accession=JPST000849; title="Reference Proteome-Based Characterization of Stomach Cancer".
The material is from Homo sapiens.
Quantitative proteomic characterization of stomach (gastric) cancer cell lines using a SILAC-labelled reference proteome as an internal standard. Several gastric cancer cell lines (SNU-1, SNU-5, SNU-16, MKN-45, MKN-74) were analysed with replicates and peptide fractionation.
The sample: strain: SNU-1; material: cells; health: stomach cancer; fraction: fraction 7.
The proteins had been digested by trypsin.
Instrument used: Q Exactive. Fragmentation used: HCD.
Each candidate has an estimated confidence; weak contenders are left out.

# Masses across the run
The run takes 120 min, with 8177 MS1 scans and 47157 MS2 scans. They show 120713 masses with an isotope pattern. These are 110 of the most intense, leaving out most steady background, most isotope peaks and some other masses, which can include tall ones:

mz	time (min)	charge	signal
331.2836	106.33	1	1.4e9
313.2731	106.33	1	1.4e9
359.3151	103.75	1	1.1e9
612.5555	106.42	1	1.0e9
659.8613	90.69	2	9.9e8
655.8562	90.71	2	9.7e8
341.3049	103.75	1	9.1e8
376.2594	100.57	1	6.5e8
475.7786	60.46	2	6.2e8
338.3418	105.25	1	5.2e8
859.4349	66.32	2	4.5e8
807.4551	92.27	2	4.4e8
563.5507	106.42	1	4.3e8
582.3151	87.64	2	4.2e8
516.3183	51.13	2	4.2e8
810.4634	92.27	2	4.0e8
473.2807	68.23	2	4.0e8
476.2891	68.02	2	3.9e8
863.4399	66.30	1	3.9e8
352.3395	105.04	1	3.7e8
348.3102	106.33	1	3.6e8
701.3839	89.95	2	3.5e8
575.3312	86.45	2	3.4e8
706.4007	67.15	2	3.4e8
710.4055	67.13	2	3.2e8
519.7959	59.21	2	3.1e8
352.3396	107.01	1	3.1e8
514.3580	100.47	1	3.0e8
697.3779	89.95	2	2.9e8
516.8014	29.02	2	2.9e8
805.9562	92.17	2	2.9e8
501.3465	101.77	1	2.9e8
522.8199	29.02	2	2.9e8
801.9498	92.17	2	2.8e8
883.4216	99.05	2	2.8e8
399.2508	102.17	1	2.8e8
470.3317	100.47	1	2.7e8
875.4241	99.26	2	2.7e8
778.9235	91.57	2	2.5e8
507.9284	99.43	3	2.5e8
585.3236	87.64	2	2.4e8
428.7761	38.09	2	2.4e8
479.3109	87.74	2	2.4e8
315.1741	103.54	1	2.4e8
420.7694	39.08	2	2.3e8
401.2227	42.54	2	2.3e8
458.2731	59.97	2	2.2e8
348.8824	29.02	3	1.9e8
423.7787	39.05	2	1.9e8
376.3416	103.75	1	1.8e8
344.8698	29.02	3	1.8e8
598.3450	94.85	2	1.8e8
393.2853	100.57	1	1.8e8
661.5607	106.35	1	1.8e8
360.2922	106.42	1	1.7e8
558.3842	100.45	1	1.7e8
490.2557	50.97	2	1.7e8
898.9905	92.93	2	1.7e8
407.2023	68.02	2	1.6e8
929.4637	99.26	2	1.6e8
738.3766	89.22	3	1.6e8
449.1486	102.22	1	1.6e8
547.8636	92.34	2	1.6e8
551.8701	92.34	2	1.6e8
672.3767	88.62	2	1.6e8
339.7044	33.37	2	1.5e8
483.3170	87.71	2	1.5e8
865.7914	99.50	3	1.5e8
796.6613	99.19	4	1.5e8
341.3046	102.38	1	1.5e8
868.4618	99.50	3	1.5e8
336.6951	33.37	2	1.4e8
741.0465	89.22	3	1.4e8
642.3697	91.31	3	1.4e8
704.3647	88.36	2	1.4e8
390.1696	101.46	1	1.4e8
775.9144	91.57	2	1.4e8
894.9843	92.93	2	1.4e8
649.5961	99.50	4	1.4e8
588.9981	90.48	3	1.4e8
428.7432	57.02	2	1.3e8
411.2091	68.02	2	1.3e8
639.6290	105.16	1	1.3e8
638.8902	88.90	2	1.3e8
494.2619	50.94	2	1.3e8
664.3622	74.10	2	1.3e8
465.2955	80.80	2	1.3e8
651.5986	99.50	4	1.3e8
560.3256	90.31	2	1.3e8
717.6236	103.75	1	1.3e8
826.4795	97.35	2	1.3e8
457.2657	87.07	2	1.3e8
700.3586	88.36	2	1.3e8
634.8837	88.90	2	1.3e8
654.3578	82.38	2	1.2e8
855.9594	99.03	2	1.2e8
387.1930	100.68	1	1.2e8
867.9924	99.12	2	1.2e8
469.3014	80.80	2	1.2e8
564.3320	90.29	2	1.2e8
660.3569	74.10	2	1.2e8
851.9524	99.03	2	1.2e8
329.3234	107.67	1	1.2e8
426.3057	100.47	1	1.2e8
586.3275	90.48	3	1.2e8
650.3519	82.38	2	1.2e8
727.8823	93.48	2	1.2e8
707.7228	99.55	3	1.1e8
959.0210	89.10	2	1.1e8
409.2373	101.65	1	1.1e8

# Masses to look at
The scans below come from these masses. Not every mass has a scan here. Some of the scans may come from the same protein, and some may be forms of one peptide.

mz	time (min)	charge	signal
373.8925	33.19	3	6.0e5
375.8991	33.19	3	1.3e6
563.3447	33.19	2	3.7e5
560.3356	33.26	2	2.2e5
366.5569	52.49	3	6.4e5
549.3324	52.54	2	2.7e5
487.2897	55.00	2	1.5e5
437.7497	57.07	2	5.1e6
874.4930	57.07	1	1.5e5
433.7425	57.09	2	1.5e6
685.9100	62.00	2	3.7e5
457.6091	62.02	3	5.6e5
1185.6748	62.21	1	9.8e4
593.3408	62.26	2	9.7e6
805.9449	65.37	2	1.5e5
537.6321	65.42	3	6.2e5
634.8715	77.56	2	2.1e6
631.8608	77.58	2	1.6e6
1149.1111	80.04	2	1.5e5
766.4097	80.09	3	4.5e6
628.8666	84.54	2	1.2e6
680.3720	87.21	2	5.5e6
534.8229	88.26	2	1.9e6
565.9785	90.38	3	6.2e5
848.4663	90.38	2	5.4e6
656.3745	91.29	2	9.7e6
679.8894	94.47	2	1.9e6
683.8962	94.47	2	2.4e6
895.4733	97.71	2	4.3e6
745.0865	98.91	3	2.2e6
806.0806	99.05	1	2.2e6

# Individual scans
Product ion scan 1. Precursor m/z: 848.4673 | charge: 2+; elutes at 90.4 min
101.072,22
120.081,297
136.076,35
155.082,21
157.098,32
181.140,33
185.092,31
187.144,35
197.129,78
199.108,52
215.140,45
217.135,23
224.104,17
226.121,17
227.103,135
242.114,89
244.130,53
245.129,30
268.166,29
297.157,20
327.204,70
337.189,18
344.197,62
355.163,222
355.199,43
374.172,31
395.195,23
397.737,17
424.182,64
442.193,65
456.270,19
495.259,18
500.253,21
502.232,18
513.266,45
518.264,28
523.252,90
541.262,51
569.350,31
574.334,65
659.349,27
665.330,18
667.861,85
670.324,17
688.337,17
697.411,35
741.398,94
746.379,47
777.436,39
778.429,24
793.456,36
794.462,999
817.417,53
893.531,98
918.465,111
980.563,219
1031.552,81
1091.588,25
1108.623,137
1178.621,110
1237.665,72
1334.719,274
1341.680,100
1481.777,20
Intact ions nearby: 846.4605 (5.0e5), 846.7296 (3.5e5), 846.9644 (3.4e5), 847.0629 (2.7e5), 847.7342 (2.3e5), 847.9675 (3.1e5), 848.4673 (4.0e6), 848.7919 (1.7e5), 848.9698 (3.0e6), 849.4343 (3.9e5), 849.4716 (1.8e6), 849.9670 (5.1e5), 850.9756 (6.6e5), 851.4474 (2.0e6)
Best candidate: LTFPEQSVPGALQFR(+6.02)
P(correct): 90%
Alternative assignments: n/a
Peak identities: 101.072 (imm(Q)), 120.081 (imm(F)), 155.082 (PG internal), 181.140 (y1+), 187.144 (a2+), 197.129 (b2-H2O+), 199.108 (PE-CO internal), 215.140 (b2+), 217.135 (FP-CO internal), 226.121 (PGA internal), 227.103 (PE internal), 245.129 (FP internal), 344.197 (b3-H2O+), 355.163 (PEQ internal), 374.172 (FPE internal), 397.737 (y7++), 442.193 (PEQS internal), 456.270 (y3+), 502.232 (FPEQ internal), 541.262 (PEQSV internal), 569.350 (y4+), 659.349 (y12-NH3++), 667.861 (y12++), 697.411 (y6+), 741.398 (y13++), 777.436 (y7-NH3+), 794.462 (y7+), 893.531 (y8+), 980.563 (y9+), 1091.588 (y10-NH3+), 1108.623 (y10+), 1237.665 (y11+), 1334.719 (y12+), 1481.777 (y13+)

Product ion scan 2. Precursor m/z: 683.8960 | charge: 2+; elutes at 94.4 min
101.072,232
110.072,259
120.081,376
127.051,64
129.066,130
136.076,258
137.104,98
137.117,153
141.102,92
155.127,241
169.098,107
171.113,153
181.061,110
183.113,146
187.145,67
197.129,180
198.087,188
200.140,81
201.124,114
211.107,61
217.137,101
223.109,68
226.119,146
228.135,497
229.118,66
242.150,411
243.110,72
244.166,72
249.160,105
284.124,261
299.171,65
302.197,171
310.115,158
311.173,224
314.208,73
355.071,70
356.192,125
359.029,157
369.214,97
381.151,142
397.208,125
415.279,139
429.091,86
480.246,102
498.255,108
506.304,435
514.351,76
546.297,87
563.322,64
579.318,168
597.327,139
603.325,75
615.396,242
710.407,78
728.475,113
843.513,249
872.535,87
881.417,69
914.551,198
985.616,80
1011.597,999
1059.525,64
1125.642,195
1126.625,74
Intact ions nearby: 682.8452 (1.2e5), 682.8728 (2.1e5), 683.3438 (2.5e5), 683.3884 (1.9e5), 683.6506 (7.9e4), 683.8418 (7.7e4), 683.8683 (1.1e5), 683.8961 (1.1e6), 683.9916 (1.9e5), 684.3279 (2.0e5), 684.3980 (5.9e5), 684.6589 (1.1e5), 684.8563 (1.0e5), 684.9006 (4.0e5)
Best candidate: GALNPADITVLFK(+8.01)
P(correct): 99%
Alternative assignments: n/a
Peak identities: 101.072 (a2+), 120.081 (imm(F)), 129.066 (b2+), 137.117 (y1-H2O+), 141.102 (PA-CO internal), 155.127 (y1+), 169.098 (PA internal), 183.113 (TV-H2O internal), 200.140 (LN-CO internal), 201.124 (TV internal), 228.135 (LN internal), 229.118 (DI internal), 242.150 (b3+), 284.124 (PAD internal), 299.171 (ALN internal), 302.197 (y2+), 314.208 (ITV internal), 356.192 (b4+), 397.208 (PADI internal), 415.279 (y3+), 498.255 (PADIT internal), 506.304 (y9++), 514.351 (y4+), 563.322 (y10++), 597.327 (PADITV internal), 615.396 (y5+), 728.475 (y6+), 843.513 (y7+), 914.551 (y8+), 1011.597 (y9+), 1125.642 (y10+)

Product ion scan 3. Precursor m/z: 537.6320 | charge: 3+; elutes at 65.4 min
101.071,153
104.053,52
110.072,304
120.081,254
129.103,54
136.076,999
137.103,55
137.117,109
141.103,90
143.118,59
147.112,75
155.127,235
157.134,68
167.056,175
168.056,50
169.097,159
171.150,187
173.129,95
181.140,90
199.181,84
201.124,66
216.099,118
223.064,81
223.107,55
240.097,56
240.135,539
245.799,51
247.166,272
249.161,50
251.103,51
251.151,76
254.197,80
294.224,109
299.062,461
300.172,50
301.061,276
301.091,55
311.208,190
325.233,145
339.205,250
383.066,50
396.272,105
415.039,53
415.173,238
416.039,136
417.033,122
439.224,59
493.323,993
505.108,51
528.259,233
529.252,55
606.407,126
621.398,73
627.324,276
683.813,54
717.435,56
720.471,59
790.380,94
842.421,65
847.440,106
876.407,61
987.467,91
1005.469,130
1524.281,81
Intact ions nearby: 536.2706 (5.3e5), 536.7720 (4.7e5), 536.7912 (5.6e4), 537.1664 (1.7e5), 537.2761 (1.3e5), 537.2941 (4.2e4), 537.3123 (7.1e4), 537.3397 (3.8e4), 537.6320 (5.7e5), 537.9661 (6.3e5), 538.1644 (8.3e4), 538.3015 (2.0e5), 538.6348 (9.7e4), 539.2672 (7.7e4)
Best candidate: YNHLVYSQIPAAVK(+8.01)
P(correct): 99%
Alternative assignments: n/a
Peak identities: 101.071 (imm(Q)), 110.072 (imm(H)), 136.076 (imm(Y)), 137.117 (y1-H2O+), 141.103 (PA-CO internal), 155.127 (y1+), 169.097 (PA internal), 216.099 (SQ internal), 223.107 (YS-CO internal), 240.135 (PAA internal), 247.166 (y5++), 251.103 (YS internal), 251.151 (HL internal), 254.197 (y2+), 325.233 (y3+), 339.205 (QIP internal), 396.272 (y4+), 415.173 (b3+), 493.323 (y5+), 528.259 (b4+), 606.407 (y6+), 627.324 (b5+), 717.435 (y7-NH3+), 790.380 (b6+), 987.467 (b8-H2O+), 1005.469 (b8+)

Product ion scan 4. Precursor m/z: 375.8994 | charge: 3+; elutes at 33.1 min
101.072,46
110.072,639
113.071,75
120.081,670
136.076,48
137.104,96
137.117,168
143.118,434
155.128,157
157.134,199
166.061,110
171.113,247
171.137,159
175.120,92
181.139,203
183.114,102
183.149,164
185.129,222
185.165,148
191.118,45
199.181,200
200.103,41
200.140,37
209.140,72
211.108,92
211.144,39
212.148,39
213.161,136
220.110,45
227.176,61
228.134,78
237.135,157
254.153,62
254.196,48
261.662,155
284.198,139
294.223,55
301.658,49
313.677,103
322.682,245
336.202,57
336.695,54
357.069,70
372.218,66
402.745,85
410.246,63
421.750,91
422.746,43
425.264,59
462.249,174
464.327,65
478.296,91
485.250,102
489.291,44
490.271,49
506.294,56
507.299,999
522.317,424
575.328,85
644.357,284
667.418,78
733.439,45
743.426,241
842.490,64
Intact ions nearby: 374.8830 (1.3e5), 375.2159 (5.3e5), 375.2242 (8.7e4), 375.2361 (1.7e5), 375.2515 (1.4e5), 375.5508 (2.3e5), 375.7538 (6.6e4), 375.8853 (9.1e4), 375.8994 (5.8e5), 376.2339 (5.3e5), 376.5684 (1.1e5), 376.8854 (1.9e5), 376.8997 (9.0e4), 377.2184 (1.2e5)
Best candidate: VALVVHPGTAR(+6.02)
P(correct): 99%
Alternative assignments: n/a
Peak identities: 110.072 (imm(H)), 143.118 (a2+), 157.134 (AL-CO internal), 171.113 (b2+), 181.139 (y1+), 185.129 (AL internal), 185.165 (LV-CO internal), 209.140 (VH-CO internal), 213.161 (LV internal), 237.135 (VH internal), 254.153 (y5++), 284.198 (b3+), 313.677 (y6-H2O++), 322.682 (y6++), 336.202 (VVH internal), 372.218 (y7++), 410.246 (y4+), 421.750 (y8++), 464.327 (b5-H2O+), 478.296 (y9++), 489.291 (y5-H2O+), 490.271 (y5-NH3+), 507.299 (y5+), 644.357 (y6+), 743.426 (y7+), 842.490 (y8+)

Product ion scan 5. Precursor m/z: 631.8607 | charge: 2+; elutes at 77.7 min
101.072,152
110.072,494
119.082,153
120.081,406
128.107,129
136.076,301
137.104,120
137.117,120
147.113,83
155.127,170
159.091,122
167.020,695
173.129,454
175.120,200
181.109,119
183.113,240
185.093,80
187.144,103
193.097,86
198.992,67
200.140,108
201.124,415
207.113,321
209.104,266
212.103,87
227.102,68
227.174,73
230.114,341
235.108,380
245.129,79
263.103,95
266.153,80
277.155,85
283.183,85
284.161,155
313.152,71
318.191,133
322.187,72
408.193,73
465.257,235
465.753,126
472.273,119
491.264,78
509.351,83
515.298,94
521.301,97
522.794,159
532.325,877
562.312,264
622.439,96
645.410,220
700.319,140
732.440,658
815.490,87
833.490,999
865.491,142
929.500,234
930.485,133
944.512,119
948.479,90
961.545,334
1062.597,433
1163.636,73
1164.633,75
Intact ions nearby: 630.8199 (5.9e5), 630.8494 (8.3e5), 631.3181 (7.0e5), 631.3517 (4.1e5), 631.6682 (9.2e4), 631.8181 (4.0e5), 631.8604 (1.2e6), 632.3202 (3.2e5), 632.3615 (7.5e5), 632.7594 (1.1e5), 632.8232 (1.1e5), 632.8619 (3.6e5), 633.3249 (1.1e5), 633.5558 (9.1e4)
Best candidate: VTTQTSLPLFR
P(correct): 99%
Alternative assignments: n/a
Peak identities: 101.072 (imm(Q)), 120.081 (imm(F)), 173.129 (a2+), 175.120 (y1+), 183.113 (b2-H2O+), 201.124 (b2+), 212.103 (TQ-H2O internal), 230.114 (TQ internal), 284.161 (b3-H2O+), 322.187 (y2+), 472.273 (y8-H2O++), 515.298 (y4-NH3+), 522.794 (y9-H2O++), 532.325 (y4+), 645.410 (y5+), 732.440 (y6+), 833.490 (y7+), 944.512 (y8-NH3+), 961.545 (y8+), 1062.597 (y9+), 1163.636 (y10+), 1164.633 (y10+ M+1)

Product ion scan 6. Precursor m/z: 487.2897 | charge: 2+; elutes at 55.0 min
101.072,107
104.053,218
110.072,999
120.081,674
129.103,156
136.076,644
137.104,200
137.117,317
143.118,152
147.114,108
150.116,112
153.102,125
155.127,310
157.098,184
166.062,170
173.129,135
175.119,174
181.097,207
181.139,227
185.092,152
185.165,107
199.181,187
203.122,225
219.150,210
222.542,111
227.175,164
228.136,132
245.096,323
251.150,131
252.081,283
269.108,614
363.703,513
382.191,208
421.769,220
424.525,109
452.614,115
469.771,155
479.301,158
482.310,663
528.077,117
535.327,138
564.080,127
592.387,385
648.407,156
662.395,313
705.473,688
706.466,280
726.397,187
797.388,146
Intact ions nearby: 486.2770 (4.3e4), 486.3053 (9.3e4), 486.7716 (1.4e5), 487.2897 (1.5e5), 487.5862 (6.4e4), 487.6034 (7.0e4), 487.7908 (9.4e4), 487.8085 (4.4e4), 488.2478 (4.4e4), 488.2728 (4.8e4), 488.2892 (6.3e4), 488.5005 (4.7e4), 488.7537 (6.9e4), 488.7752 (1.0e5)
Best candidate: MHLLGQLR(+6.02)
P(correct): 99%
Alternative assignments: n/a
Peak identities: 101.072 (imm(Q)), 104.053 (imm(M)), 110.072 (imm(H)), 181.139 (y1+), 269.108 (b2+), 382.191 (b3+), 421.769 (y7++), 479.301 (y4+), 592.387 (y5+), 705.473 (y6+)

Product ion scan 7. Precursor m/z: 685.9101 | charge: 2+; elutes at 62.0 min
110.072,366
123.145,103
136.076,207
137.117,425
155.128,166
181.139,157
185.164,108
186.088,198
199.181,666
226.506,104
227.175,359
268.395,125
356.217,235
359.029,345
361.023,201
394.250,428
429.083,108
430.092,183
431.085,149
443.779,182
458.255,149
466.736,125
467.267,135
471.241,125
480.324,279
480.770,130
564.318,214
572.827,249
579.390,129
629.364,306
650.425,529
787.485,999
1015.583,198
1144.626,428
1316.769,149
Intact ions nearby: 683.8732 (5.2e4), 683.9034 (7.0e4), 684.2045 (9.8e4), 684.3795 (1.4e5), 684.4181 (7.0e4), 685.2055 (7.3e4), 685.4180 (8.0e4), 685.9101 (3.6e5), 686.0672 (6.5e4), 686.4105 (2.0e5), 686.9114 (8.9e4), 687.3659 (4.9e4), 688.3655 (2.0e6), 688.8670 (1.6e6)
Best candidate: LIEEVHAVVTVR(+6.02)
P(correct): 99%
Alternative assignments: n/a
Peak identities: 110.072 (imm(H)), 181.139 (y1+), 199.181 (a2+), 227.175 (b2+), 356.217 (b3+), 394.250 (y7++), 443.779 (y8++), 471.241 (IEEV internal), 480.324 (y4+), 564.318 (y10-NH3++), 572.827 (y10++), 579.390 (y5+), 629.364 (y11++), 650.425 (y6+), 787.485 (y7+), 1015.583 (y9+), 1144.626 (y10+)

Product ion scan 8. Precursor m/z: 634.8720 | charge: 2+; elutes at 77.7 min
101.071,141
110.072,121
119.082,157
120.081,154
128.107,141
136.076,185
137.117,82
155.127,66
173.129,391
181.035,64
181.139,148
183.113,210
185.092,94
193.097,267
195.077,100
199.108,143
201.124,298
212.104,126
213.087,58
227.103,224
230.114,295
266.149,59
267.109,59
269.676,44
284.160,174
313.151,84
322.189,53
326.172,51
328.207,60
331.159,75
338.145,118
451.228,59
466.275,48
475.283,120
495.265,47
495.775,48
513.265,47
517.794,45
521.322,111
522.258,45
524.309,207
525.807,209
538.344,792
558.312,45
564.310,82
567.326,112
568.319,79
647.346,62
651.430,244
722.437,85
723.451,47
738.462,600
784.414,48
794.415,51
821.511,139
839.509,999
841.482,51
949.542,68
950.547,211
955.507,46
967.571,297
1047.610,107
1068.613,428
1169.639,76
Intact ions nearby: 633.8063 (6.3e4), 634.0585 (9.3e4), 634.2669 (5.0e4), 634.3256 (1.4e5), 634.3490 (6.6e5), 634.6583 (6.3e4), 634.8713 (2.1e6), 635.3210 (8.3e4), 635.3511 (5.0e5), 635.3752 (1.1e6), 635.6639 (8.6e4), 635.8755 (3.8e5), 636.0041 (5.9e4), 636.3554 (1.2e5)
Against scan 5, this peptide measures about 6.02 Da heavier. Shared peaks include scan 5's b2+. Shifted by that mass: that scan's y1+ to 181.139, y2+ to 328.207, y4+ to 538.344, y5+ to 651.430, y6+ to 738.462.
Best candidate: VTTQTSLPLFR(+6.02)
P(correct): 99%
Alternative assignments: n/a
Peak identities: 101.071 (imm(Q)), 120.081 (imm(F)), 173.129 (a2+), 181.139 (y1+), 183.113 (b2-H2O+), 201.124 (b2+), 212.104 (TQ-H2O internal), 230.114 (TQ internal), 284.160 (b3-H2O+), 313.151 (TTQ-H2O internal), 328.207 (y2+), 331.159 (TTQ internal), 475.283 (y8-H2O++), 513.265 (b5-H2O+), 521.322 (y4-NH3+), 525.807 (y9-H2O++), 538.344 (y4+), 651.430 (y5+), 738.462 (y6+), 839.509 (y7+), 950.547 (y8-NH3+), 967.571 (y8+), 1068.613 (y9+)

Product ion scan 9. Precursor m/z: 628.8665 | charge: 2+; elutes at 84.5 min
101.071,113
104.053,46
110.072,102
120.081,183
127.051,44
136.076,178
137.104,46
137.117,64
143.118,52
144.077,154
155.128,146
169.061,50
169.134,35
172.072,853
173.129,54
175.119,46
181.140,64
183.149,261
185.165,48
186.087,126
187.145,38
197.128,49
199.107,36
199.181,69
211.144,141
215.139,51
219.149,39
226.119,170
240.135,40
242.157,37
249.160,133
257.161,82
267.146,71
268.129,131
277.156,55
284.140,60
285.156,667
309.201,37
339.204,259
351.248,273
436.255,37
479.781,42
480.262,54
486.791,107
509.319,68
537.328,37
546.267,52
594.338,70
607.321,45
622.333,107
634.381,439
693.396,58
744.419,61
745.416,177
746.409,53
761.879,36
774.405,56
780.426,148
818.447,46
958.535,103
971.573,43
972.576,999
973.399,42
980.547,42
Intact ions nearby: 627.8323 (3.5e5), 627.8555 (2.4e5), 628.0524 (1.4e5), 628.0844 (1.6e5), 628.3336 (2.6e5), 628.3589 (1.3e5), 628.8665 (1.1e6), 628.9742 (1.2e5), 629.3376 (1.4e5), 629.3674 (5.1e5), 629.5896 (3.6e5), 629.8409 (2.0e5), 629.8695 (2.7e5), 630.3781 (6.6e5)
Best candidate: NGIPIQPWPVK(+8.01)
P(correct): 99%
Alternative assignments: n/a
Peak identities: 101.071 (imm(Q)), 137.117 (y1-H2O+), 144.077 (a2+), 155.128 (y1+), 169.134 (PV-CO internal), 172.072 (b2+), 183.149 (IP-CO internal), 197.128 (PV internal), 211.144 (IP internal), 226.119 (QP internal), 257.161 (a3+), 267.146 (b3-H2O+), 268.129 (b3-NH3+), 284.140 (PW internal), 285.156 (b3+), 339.204 (PIQ internal), 351.248 (y3+), 436.255 (PIQP internal), 480.262 (PWPV internal), 486.791 (y8++), 537.328 (y4+), 622.333 (PIQPW internal), 634.381 (y5+), 745.416 (y6-NH3+), 972.576 (y8+)

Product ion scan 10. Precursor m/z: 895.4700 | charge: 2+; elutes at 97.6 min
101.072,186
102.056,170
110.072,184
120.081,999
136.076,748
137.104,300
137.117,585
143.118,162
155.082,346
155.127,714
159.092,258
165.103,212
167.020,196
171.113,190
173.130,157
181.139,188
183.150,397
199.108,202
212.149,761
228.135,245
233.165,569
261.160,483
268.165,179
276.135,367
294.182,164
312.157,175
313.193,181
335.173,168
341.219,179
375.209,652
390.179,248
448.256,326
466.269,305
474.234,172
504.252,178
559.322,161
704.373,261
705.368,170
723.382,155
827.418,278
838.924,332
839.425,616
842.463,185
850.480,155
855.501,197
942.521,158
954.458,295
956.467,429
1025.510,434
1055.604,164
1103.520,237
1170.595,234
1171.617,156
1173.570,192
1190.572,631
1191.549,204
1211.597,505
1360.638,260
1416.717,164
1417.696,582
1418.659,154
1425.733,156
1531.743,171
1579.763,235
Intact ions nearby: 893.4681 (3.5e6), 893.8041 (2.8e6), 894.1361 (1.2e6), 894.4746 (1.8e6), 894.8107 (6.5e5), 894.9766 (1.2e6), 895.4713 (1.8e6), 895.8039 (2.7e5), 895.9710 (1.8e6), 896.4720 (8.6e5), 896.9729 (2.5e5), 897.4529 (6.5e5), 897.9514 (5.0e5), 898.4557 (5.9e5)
Best candidate: LPGPTLWASYSLEYGK(+8.01)
P(correct): 99%
Alternative assignments: n/a
Peak identities: 102.056 (imm(E)), 136.076 (imm(Y)), 137.117 (y1-H2O+), 155.127 (y1+), 159.092 (imm(W)), 183.150 (a2+), 212.149 (y2+), 268.165 (b3+), 375.209 (y3+), 448.256 (b5-H2O+), 466.269 (b5+), 504.252 (y4+), 704.373 (y6+), 838.924 (y15++), 839.425 (y15++ M+1), 954.458 (y8+), 1025.510 (y9+), 1173.570 (b11+), 1211.597 (y10+), 1425.733 (y12+), 1579.763 (y14+)

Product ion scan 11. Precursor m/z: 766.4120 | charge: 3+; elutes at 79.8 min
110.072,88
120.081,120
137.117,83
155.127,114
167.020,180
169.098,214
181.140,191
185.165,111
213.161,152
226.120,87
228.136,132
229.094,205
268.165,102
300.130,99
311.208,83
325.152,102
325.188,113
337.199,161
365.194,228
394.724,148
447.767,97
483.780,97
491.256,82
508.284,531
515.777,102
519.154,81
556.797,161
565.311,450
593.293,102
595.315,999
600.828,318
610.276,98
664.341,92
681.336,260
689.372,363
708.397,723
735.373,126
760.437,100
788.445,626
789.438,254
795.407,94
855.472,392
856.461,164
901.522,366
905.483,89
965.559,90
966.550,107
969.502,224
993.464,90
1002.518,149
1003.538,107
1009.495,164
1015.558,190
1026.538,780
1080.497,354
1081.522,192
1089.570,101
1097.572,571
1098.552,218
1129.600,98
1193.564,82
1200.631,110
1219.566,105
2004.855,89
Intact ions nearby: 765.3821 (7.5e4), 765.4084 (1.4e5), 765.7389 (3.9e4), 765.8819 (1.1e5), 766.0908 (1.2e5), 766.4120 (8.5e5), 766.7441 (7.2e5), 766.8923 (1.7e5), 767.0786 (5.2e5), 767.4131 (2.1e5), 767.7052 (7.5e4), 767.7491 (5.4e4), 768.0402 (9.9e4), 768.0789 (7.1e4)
Best candidate: VAGHPNIVINNAAGNFISPTER(+6.02)
P(correct): 99%
Alternative assignments: n/a
Peak identities: 110.072 (imm(H)), 120.081 (imm(F)), 181.140 (y1+), 185.165 (IV-CO internal), 213.161 (IV internal), 228.136 (b3+), 229.094 (NN internal), 300.130 (NNA internal), 325.188 (PNI internal), 337.199 (a4+), 365.194 (b4+), 394.724 (b8++), 491.256 (y4-NH3+), 508.284 (y4+), 556.797 (b11-NH3++), 565.311 (b11++), 595.315 (y5+), 600.828 (b12++), 689.372 (b7+), 708.397 (y6+), 788.445 (b8+), 795.407 (b16++), 855.472 (y7+), 901.522 (b9+), 969.502 (y8+), 1009.495 (y9-NH3+), 1015.558 (b10+), 1026.538 (y9+), 1097.572 (y10+), 1129.600 (b11+), 1200.631 (b12+)

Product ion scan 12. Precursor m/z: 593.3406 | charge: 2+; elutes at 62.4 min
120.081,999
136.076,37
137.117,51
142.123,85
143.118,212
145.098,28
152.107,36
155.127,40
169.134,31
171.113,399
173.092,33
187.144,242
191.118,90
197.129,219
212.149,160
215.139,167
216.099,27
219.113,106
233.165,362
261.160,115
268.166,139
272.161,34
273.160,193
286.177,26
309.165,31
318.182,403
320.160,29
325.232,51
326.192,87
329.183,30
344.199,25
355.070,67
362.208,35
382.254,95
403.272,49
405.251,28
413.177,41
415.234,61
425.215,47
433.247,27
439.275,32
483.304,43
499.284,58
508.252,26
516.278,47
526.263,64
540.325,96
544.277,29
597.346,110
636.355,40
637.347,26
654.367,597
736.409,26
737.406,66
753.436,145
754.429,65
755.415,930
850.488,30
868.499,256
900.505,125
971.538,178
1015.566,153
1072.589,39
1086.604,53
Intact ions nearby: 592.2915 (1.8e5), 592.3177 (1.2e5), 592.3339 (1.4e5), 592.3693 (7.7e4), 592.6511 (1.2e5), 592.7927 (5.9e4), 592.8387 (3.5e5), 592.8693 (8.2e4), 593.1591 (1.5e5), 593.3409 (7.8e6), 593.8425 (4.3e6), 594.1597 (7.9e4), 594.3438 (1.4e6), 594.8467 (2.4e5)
Best candidate: VAFITGGGTGLGK(+8.01)
P(correct): 99%
Alternative assignments: n/a
Peak identities: 120.081 (imm(F)), 137.117 (y1-H2O+), 143.118 (a2+), 155.127 (y1+), 171.113 (b2+), 187.144 (IT-CO internal), 191.118 (AF-CO internal), 197.129 (IT-H2O internal), 212.149 (y2+), 215.139 (IT internal), 216.099 (TGG internal), 219.113 (AF internal), 233.165 (FI-CO internal), 261.160 (FI internal), 272.161 (ITG internal), 318.182 (b3+), 325.232 (y3+), 329.183 (ITGG internal), 344.199 (FIT-H2O internal), 362.208 (FIT internal), 382.254 (y4+), 433.247 (AFIT internal), 483.304 (y5+), 499.284 (y11-H2O++), 540.325 (y6+), 597.346 (y7+), 636.355 (y8-H2O+), 654.367 (y8+), 737.406 (y9-H2O+), 755.415 (y9+), 850.488 (y10-H2O+), 868.499 (y10+), 1015.566 (y11+), 1086.604 (y12+)

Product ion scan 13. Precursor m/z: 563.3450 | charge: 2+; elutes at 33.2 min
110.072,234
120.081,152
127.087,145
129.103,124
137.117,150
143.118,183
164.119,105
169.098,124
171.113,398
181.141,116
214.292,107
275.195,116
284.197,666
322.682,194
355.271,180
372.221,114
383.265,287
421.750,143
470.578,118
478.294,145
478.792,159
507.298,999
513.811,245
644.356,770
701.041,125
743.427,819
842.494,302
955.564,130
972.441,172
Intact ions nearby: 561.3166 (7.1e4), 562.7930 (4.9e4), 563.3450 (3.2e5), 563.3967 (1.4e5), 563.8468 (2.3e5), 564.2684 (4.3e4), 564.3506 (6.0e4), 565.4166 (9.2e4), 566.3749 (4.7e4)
The same neutral mass as scan 4, at another charge and at about the same time. The peaks in common include that scan's y1+, y5+, y6+, y6++, y7+, y8+, y8++ and y9++.
Best candidate: VALVVHPGTAR(+6.02)
P(correct): 99%
Alternative assignments: n/a
Peak identities: 110.072 (imm(H)), 143.118 (a2+), 171.113 (b2+), 181.141 (y1+), 284.197 (b3+), 322.682 (y6++), 355.271 (a4+), 383.265 (b4+), 421.750 (y8++), 478.294 (y9++), 478.792 (y9++ M+1), 507.298 (y5+), 513.811 (y10++), 644.356 (y6+), 743.427 (y7+), 842.494 (y8+)

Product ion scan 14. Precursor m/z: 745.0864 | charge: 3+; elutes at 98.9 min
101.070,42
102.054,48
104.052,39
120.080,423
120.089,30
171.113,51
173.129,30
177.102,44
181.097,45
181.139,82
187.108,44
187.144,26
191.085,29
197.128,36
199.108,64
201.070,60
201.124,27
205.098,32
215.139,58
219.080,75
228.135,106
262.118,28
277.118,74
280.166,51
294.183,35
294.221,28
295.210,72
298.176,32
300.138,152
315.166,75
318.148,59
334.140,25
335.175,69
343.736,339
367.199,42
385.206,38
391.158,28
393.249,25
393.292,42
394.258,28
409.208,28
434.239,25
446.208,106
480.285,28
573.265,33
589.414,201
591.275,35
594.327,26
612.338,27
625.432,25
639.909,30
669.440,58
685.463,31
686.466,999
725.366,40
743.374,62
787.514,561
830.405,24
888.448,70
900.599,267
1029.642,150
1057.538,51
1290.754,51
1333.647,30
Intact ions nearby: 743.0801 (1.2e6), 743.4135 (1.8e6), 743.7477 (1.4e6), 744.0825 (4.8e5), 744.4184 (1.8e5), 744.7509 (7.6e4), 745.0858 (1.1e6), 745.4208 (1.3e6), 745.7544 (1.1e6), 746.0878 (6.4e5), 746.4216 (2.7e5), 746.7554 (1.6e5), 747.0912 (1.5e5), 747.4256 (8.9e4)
Best candidate: MSVQPTVSLGGFEITPPVVLR(+6.02)
P(correct): 99%
Alternative assignments: n/a
Peak identities: 101.070 (imm(Q)), 102.054 (imm(E)), 104.052 (imm(M)), 120.080 (imm(F)), 171.113 (LG internal), 173.129 (TV-CO internal), 177.102 (GF-CO internal), 181.097 (PT-H2O internal), 181.139 (y1+), 187.108 (SV internal), 187.144 (IT-CO internal), 191.085 (a2+), 197.128 (PV internal), 199.108 (PT internal), 201.070 (b2-H2O+), 201.124 (TV internal), 205.098 (GF internal), 215.139 (IT internal), 219.080 (b2+), 228.135 (VQ internal), 262.118 (GGF internal), 277.118 (FE internal), 280.166 (PTV-H2O internal), 294.183 (PPV internal), 294.221 (y2+), 295.210 (y5++), 298.176 (PTV internal), 300.138 (b3-H2O+), 315.166 (SVQ internal), 318.148 (b3+), 334.140 (GFE internal), 343.736 (y6++), 385.206 (PTVS internal), 391.158 (GGFE internal), 393.249 (PPVV internal), 393.292 (y3+), 394.258 (y7++), 446.208 (b4+), 589.414 (y5+), 669.440 (y6-NH3+), 686.466 (y6+), 725.366 (b7-H2O+), 743.374 (b7+), 787.514 (y7+), 830.405 (b8+), 900.599 (y8+), 1029.642 (y9+), 1057.538 (b11+), 1290.754 (y12+), 1333.647 (b13+)

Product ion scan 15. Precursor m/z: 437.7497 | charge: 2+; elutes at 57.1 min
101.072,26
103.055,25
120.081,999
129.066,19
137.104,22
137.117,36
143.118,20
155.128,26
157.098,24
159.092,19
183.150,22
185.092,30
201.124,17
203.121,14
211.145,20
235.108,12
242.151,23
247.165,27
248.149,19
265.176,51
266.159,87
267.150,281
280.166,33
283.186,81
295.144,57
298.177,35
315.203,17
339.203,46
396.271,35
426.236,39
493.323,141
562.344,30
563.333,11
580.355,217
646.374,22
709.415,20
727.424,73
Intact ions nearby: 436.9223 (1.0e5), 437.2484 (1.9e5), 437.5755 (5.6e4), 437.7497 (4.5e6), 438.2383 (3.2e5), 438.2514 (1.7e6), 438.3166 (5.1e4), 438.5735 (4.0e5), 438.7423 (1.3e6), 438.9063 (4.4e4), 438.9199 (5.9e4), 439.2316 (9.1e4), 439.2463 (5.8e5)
Best candidate: FFSPLQK(+8.01)
P(correct): 99%
Alternative assignments: n/a
Peak identities: 101.072 (imm(Q)), 120.081 (imm(F)), 137.117 (y1-H2O+), 155.128 (y1+), 157.098 (SP-CO internal), 183.150 (PL-CO internal), 185.092 (SP internal), 211.145 (PL internal), 235.108 (FS internal), 242.151 (LQ internal), 247.165 (y4++), 265.176 (y2-H2O+), 266.159 (y2-NH3+), 267.150 (a2+), 280.166 (SPL-H2O internal), 283.186 (y2+), 295.144 (b2+), 298.177 (SPL internal), 339.203 (PLQ internal), 396.271 (y3+), 426.236 (SPLQ internal), 493.323 (y4+), 562.344 (y5-H2O+), 563.333 (y5-NH3+), 580.355 (y5+), 709.415 (y6-H2O+), 727.424 (y6+)

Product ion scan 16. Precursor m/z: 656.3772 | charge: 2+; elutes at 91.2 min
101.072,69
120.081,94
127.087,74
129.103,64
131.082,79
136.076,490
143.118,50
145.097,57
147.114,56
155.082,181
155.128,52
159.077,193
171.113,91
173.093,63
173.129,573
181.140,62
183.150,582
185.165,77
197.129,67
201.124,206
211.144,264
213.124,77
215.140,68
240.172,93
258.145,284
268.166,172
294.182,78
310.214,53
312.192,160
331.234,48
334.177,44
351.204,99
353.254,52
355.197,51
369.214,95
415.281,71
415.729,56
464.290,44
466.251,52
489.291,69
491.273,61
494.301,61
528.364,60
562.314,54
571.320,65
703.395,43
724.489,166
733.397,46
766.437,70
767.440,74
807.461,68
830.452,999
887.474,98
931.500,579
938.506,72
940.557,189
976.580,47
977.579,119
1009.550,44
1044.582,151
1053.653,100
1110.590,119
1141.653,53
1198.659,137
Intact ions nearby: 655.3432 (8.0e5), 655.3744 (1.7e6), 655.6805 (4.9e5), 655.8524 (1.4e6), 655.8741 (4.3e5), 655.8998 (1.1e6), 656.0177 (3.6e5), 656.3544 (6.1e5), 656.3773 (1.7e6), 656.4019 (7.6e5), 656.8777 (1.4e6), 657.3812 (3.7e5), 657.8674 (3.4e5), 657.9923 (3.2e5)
Best candidate: IGPITPLEFYR(+6.02)
P(correct): 99%
Alternative assignments: n/a
Peak identities: 120.081 (imm(F)), 136.076 (imm(Y)), 143.118 (a2+), 171.113 (b2+), 181.140 (y1+), 240.172 (a3+), 268.166 (b3+), 294.182 (PIT-H2O internal), 312.192 (PIT internal), 369.214 (GPIT internal), 415.729 (y6++), 464.290 (b5-H2O+), 466.251 (y7++), 491.273 (y3+), 562.314 (y9-H2O++), 571.320 (y9++), 733.397 (y5+), 830.452 (y6+), 931.500 (y7+), 1044.582 (y8+), 1198.659 (y10+)

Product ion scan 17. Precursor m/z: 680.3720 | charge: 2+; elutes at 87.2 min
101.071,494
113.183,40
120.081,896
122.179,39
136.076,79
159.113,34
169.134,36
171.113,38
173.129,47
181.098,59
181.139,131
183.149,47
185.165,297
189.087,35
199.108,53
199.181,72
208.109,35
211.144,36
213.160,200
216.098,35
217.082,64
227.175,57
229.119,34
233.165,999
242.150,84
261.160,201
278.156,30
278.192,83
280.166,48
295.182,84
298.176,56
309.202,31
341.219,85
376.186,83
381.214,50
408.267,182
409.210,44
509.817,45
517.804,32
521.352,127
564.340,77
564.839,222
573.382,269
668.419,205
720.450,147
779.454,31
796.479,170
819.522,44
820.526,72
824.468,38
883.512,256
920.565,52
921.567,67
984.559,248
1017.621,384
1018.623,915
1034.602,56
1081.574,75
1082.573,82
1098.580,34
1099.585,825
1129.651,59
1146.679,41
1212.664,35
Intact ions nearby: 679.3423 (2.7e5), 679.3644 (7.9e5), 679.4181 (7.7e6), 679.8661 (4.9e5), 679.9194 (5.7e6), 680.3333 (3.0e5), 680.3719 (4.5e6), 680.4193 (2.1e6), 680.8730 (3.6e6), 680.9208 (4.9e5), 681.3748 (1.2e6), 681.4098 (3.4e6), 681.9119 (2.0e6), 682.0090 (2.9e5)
Best candidate: FIDTSQFILNR(+6.02)
P(correct): 99%
Alternative assignments: n/a
Peak identities: 101.071 (imm(Q)), 120.081 (imm(F)), 181.139 (y1+), 189.087 (TS internal), 199.181 (IL-CO internal), 216.098 (SQ internal), 217.082 (DT internal), 227.175 (IL internal), 229.119 (ID internal), 233.165 (a2+), 261.160 (b2+), 278.156 (y2-NH3+), 295.182 (y2+), 341.219 (ILN internal), 376.186 (b3+), 408.267 (y3+), 521.352 (y4+), 668.419 (y5+), 779.454 (y6-NH3+), 796.479 (y6+), 883.512 (y7+), 984.559 (y8+), 1081.574 (y9-H2O+), 1082.573 (y9-H2O+ M+1), 1099.585 (y9+), 1212.664 (y10+)

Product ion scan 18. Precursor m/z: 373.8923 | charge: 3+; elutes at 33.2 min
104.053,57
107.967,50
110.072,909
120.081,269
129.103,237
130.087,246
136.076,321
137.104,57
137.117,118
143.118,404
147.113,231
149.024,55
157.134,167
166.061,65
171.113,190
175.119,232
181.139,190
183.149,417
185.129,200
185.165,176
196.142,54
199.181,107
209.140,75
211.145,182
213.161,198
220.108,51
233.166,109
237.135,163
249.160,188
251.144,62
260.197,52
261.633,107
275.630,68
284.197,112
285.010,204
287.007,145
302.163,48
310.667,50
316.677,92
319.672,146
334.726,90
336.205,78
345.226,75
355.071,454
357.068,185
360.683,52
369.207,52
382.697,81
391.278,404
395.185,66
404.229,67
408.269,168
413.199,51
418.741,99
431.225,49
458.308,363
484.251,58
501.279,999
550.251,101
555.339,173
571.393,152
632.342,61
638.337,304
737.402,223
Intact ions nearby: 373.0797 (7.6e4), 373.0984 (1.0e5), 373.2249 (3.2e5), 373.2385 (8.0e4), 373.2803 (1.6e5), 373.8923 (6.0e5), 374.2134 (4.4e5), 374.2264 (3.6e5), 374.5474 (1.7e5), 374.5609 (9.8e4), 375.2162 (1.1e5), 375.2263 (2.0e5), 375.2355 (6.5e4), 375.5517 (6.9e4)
Relative to scan 13, the neutral mass is about 6.02 Da lighter. Shared peaks include that scan's b2+ and b3+. Shifted by that mass, divided by the ion's charge: scan 13's y1+ to 175.119, y5+ to 501.279, y6+ to 638.337, y6++ to 319.672, y7+ to 737.402.
Best candidate: VALVVHPGTAR
P(correct): 99%
Alternative assignments: n/a
Peak identities: 110.072 (imm(H)), 143.118 (a2+), 171.113 (b2+), 175.119 (y1+), 251.144 (y5++), 284.197 (b3+), 310.667 (y6-H2O++), 319.672 (y6++), 336.205 (VVH internal), 369.207 (y7++), 404.229 (y4+), 418.741 (y8++), 484.251 (y5-NH3+), 501.279 (y5+), 638.337 (y6+), 737.402 (y7+)

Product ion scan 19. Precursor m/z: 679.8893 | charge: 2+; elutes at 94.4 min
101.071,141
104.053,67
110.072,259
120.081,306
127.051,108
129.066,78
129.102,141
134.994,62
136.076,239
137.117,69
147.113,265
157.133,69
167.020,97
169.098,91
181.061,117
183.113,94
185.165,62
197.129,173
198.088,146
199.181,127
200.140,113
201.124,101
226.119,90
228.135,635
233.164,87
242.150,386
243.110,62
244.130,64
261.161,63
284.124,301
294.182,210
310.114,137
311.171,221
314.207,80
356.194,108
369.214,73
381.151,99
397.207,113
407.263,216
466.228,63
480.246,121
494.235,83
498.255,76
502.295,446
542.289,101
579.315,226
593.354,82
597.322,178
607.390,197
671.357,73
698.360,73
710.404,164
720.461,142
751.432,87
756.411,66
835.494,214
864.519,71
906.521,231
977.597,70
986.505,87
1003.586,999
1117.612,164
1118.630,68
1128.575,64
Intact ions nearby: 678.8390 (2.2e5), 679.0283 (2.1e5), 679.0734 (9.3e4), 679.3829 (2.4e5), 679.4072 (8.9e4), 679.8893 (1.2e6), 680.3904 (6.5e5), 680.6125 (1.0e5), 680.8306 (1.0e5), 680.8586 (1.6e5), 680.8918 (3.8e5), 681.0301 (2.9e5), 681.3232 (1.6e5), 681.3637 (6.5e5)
Relative to scan 2, the neutral mass is about 8.01 Da lighter. Recurring here: that scan's b2+, b3+ and b4+. Moved by the same mass: scan 2's y1+ to 147.113, y2+ to 294.182, y3+ to 407.263, y6+ to 720.461, y7+ to 835.494.
Best candidate: GALNPADITVLFK
P(correct): 99%
Alternative assignments: n/a
Peak identities: 101.071 (a2+), 120.081 (imm(F)), 129.066 (b2+), 129.102 (y1-H2O+), 147.113 (y1+), 169.098 (PA internal), 183.113 (TV-H2O internal), 200.140 (LN-CO internal), 201.124 (TV internal), 228.135 (LN internal), 233.164 (LF-CO internal), 242.150 (b3+), 261.161 (LF internal), 284.124 (PAD internal), 294.182 (y2+), 314.207 (ITV internal), 356.194 (b4+), 397.207 (PADI internal), 407.263 (y3+), 498.255 (PADIT internal), 502.295 (y9++), 597.322 (PADITV internal), 720.461 (y6+), 835.494 (y7+), 1003.586 (y9+)

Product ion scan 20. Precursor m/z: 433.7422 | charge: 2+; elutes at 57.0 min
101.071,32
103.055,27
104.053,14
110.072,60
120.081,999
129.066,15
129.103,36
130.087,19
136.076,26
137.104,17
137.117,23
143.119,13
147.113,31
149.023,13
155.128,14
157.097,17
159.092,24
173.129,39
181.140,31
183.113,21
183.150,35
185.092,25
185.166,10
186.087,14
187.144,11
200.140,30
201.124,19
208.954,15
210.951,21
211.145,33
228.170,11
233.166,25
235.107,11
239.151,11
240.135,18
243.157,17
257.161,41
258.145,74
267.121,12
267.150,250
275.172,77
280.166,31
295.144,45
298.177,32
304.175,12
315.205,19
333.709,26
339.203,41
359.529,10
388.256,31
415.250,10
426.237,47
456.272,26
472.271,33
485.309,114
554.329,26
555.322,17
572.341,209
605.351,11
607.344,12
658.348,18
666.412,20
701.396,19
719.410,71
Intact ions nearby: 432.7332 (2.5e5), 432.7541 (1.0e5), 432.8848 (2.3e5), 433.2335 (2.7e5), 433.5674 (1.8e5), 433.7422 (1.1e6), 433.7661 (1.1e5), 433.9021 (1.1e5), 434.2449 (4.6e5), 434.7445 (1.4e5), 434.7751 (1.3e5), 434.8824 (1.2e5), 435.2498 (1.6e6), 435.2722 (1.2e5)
Against scan 15, this peptide measures about 8.01 Da lighter. Recurring here: that scan's b2+. Moved by the same mass, divided by the ion's charge: that scan's y1+ to 147.113, y2+ to 275.172, y3+ to 388.256, y4+ to 485.309, y4++ to 243.157.
Best candidate: FFSPLQK
P(correct): 99%
Alternative assignments: n/a
Peak identities: 101.071 (imm(Q)), 120.081 (imm(F)), 129.103 (y1-H2O+), 130.087 (y1-NH3+), 147.113 (y1+), 157.097 (SP-CO internal), 183.150 (PL-CO internal), 185.092 (SP internal), 211.145 (PL internal), 235.107 (FS internal), 243.157 (y4++), 257.161 (y2-H2O+), 258.145 (y2-NH3+), 267.150 (a2+), 275.172 (y2+), 280.166 (SPL-H2O internal), 295.144 (b2+), 298.177 (SPL internal), 339.203 (PLQ internal), 388.256 (y3+), 426.237 (SPLQ internal), 485.309 (y4+), 554.329 (y5-H2O+), 572.341 (y5+), 701.396 (y6-H2O+), 719.410 (y6+)

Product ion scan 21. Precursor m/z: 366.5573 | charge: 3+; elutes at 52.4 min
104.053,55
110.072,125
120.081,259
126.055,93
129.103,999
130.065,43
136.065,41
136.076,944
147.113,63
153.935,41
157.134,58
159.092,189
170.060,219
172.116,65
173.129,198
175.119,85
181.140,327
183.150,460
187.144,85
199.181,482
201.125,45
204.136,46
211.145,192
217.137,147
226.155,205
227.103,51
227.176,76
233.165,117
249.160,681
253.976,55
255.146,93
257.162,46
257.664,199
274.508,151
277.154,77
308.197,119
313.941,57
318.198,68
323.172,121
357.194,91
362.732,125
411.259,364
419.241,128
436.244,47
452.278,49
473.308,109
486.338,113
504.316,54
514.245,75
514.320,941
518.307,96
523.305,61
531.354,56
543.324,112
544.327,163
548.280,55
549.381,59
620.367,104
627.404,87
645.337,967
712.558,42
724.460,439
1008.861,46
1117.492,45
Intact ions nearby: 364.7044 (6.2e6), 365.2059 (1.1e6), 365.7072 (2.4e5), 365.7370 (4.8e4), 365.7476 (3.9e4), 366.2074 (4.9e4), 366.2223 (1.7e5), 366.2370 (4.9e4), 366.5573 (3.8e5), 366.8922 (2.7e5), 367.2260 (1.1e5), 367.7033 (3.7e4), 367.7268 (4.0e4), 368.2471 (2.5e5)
Best candidate: YIPPIPVHR(+6.02)
P(correct): 99%
Alternative assignments: n/a
Peak identities: 110.072 (imm(H)), 136.076 (imm(Y)), 181.140 (y1+), 249.160 (a2+), 257.664 (y4++), 274.508 (y7+++), 277.154 (b2+), 308.197 (IPP internal), 318.198 (y2+), 362.732 (y6++), 411.259 (y7++), 504.316 (PPIPV internal), 514.320 (y4+), 544.327 (PIPVH internal), 627.404 (y5+), 724.460 (y6+)

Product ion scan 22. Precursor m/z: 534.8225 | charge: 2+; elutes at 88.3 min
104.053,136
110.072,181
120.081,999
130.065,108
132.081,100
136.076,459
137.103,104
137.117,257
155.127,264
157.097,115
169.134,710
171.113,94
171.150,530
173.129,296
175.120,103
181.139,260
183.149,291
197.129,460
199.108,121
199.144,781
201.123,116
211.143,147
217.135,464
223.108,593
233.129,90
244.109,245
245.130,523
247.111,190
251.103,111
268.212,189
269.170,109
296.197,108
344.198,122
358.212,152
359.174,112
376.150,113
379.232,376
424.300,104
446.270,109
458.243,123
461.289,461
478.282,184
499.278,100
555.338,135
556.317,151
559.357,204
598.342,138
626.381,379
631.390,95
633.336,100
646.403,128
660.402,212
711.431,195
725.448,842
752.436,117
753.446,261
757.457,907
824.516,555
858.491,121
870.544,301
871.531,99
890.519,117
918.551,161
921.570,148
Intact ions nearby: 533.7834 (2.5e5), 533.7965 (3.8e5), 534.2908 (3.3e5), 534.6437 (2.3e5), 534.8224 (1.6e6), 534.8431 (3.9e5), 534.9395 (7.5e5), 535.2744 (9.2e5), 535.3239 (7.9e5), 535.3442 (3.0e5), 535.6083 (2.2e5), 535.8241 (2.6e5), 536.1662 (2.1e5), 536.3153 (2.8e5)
Best candidate: FPVVAMGVLK(+8.01)
P(correct): 99%
Alternative assignments: n/a
Peak identities: 104.053 (imm(M)), 120.081 (imm(F)), 137.117 (y1-H2O+), 155.127 (y1+), 217.135 (a2+), 245.130 (b2+), 268.212 (y2+), 296.197 (PVV internal), 344.198 (b3+), 359.174 (VAMG internal), 424.300 (y4+), 461.289 (y9++), 555.338 (y5+), 626.381 (y6+), 725.448 (y7+), 824.516 (y8+), 921.570 (y9+)

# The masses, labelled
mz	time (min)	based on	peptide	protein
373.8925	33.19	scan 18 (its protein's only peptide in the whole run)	VALVVHPGTAR	STX4 (rests on one peptide)
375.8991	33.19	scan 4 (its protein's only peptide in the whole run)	VALVVHPGTAR(+6.02)	STX4 (rests on one peptide)
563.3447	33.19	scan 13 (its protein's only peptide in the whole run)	VALVVHPGTAR(+6.02)	STX4 (rests on one peptide)
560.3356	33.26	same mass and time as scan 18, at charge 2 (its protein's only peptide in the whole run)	VALVVHPGTAR	STX4 (rests on one peptide)
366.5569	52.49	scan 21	YIPPIPVHR(+6.02)	GTF3C1
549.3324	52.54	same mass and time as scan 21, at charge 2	YIPPIPVHR(+6.02)	GTF3C1
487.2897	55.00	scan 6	MHLLGQLR(+6.02)	OAS3
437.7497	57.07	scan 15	FFSPLQK(+8.01)	DECR1
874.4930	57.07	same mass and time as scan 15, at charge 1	FFSPLQK(+8.01)	DECR1
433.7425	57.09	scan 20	FFSPLQK	DECR1
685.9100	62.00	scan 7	LIEEVHAVVTVR(+6.02)	AP2S1
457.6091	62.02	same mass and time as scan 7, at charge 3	LIEEVHAVVTVR(+6.02)	AP2S1
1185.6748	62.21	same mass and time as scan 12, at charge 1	VAFITGGGTGLGK(+8.01)	DECR1
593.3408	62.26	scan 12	VAFITGGGTGLGK(+8.01)	DECR1
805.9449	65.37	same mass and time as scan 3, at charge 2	YNHLVYSQIPAAVK(+8.01)	UBR5
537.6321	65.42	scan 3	YNHLVYSQIPAAVK(+8.01)	UBR5
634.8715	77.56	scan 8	VTTQTSLPLFR(+6.02)	SNX1
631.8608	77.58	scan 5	VTTQTSLPLFR	SNX1
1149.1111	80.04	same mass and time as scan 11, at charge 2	VAGHPNIVINNAAGNFISPTER(+6.02)	DECR1
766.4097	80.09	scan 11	VAGHPNIVINNAAGNFISPTER(+6.02)	DECR1
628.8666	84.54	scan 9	NGIPIQPWPVK(+8.01)	OAS3
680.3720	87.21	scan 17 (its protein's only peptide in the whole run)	FIDTSQFILNR(+6.02)	TIMM8A (rests on one peptide)
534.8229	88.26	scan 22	FPVVAMGVLK(+8.01)	NELFCD
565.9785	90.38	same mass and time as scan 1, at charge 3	LTFPEQSVPGALQFR(+6.02)	OAS3
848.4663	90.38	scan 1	LTFPEQSVPGALQFR(+6.02)	OAS3
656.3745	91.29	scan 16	IGPITPLEFYR(+6.02)	BLMH
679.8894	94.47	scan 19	GALNPADITVLFK	NELFCD
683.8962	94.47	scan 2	GALNPADITVLFK(+8.01)	NELFCD
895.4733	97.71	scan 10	LPGPTLWASYSLEYGK(+8.01)	APRT
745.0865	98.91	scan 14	MSVQPTVSLGGFEITPPVVLR(+6.02)	NPM1
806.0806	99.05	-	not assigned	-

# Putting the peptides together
- Scans 1, 6 and 9: 3 peptides of 2'-5'-oligoadenylate synthase 3 (OAS3, Q9Y6K5). These scans cover residues 118-132, 685-692 and 1074-1084 of its 1087 residues.
- Scans 2, 19 and 22: 2 peptides of Negative elongation factor C/D (NELFCD, Q8IXH7). These scans cover residues 303-315 and 420-429 of its 590 residues.
- Scans 11, 12, 15 and 20: 3 peptides of 2,4-dienoyl-CoA reductase [(3E)-enoyl-CoA-producing], mitochondrial (DECR1, Q16698). These scans cover residues 43-49, 61-73 and 134-155 of its 335 residues.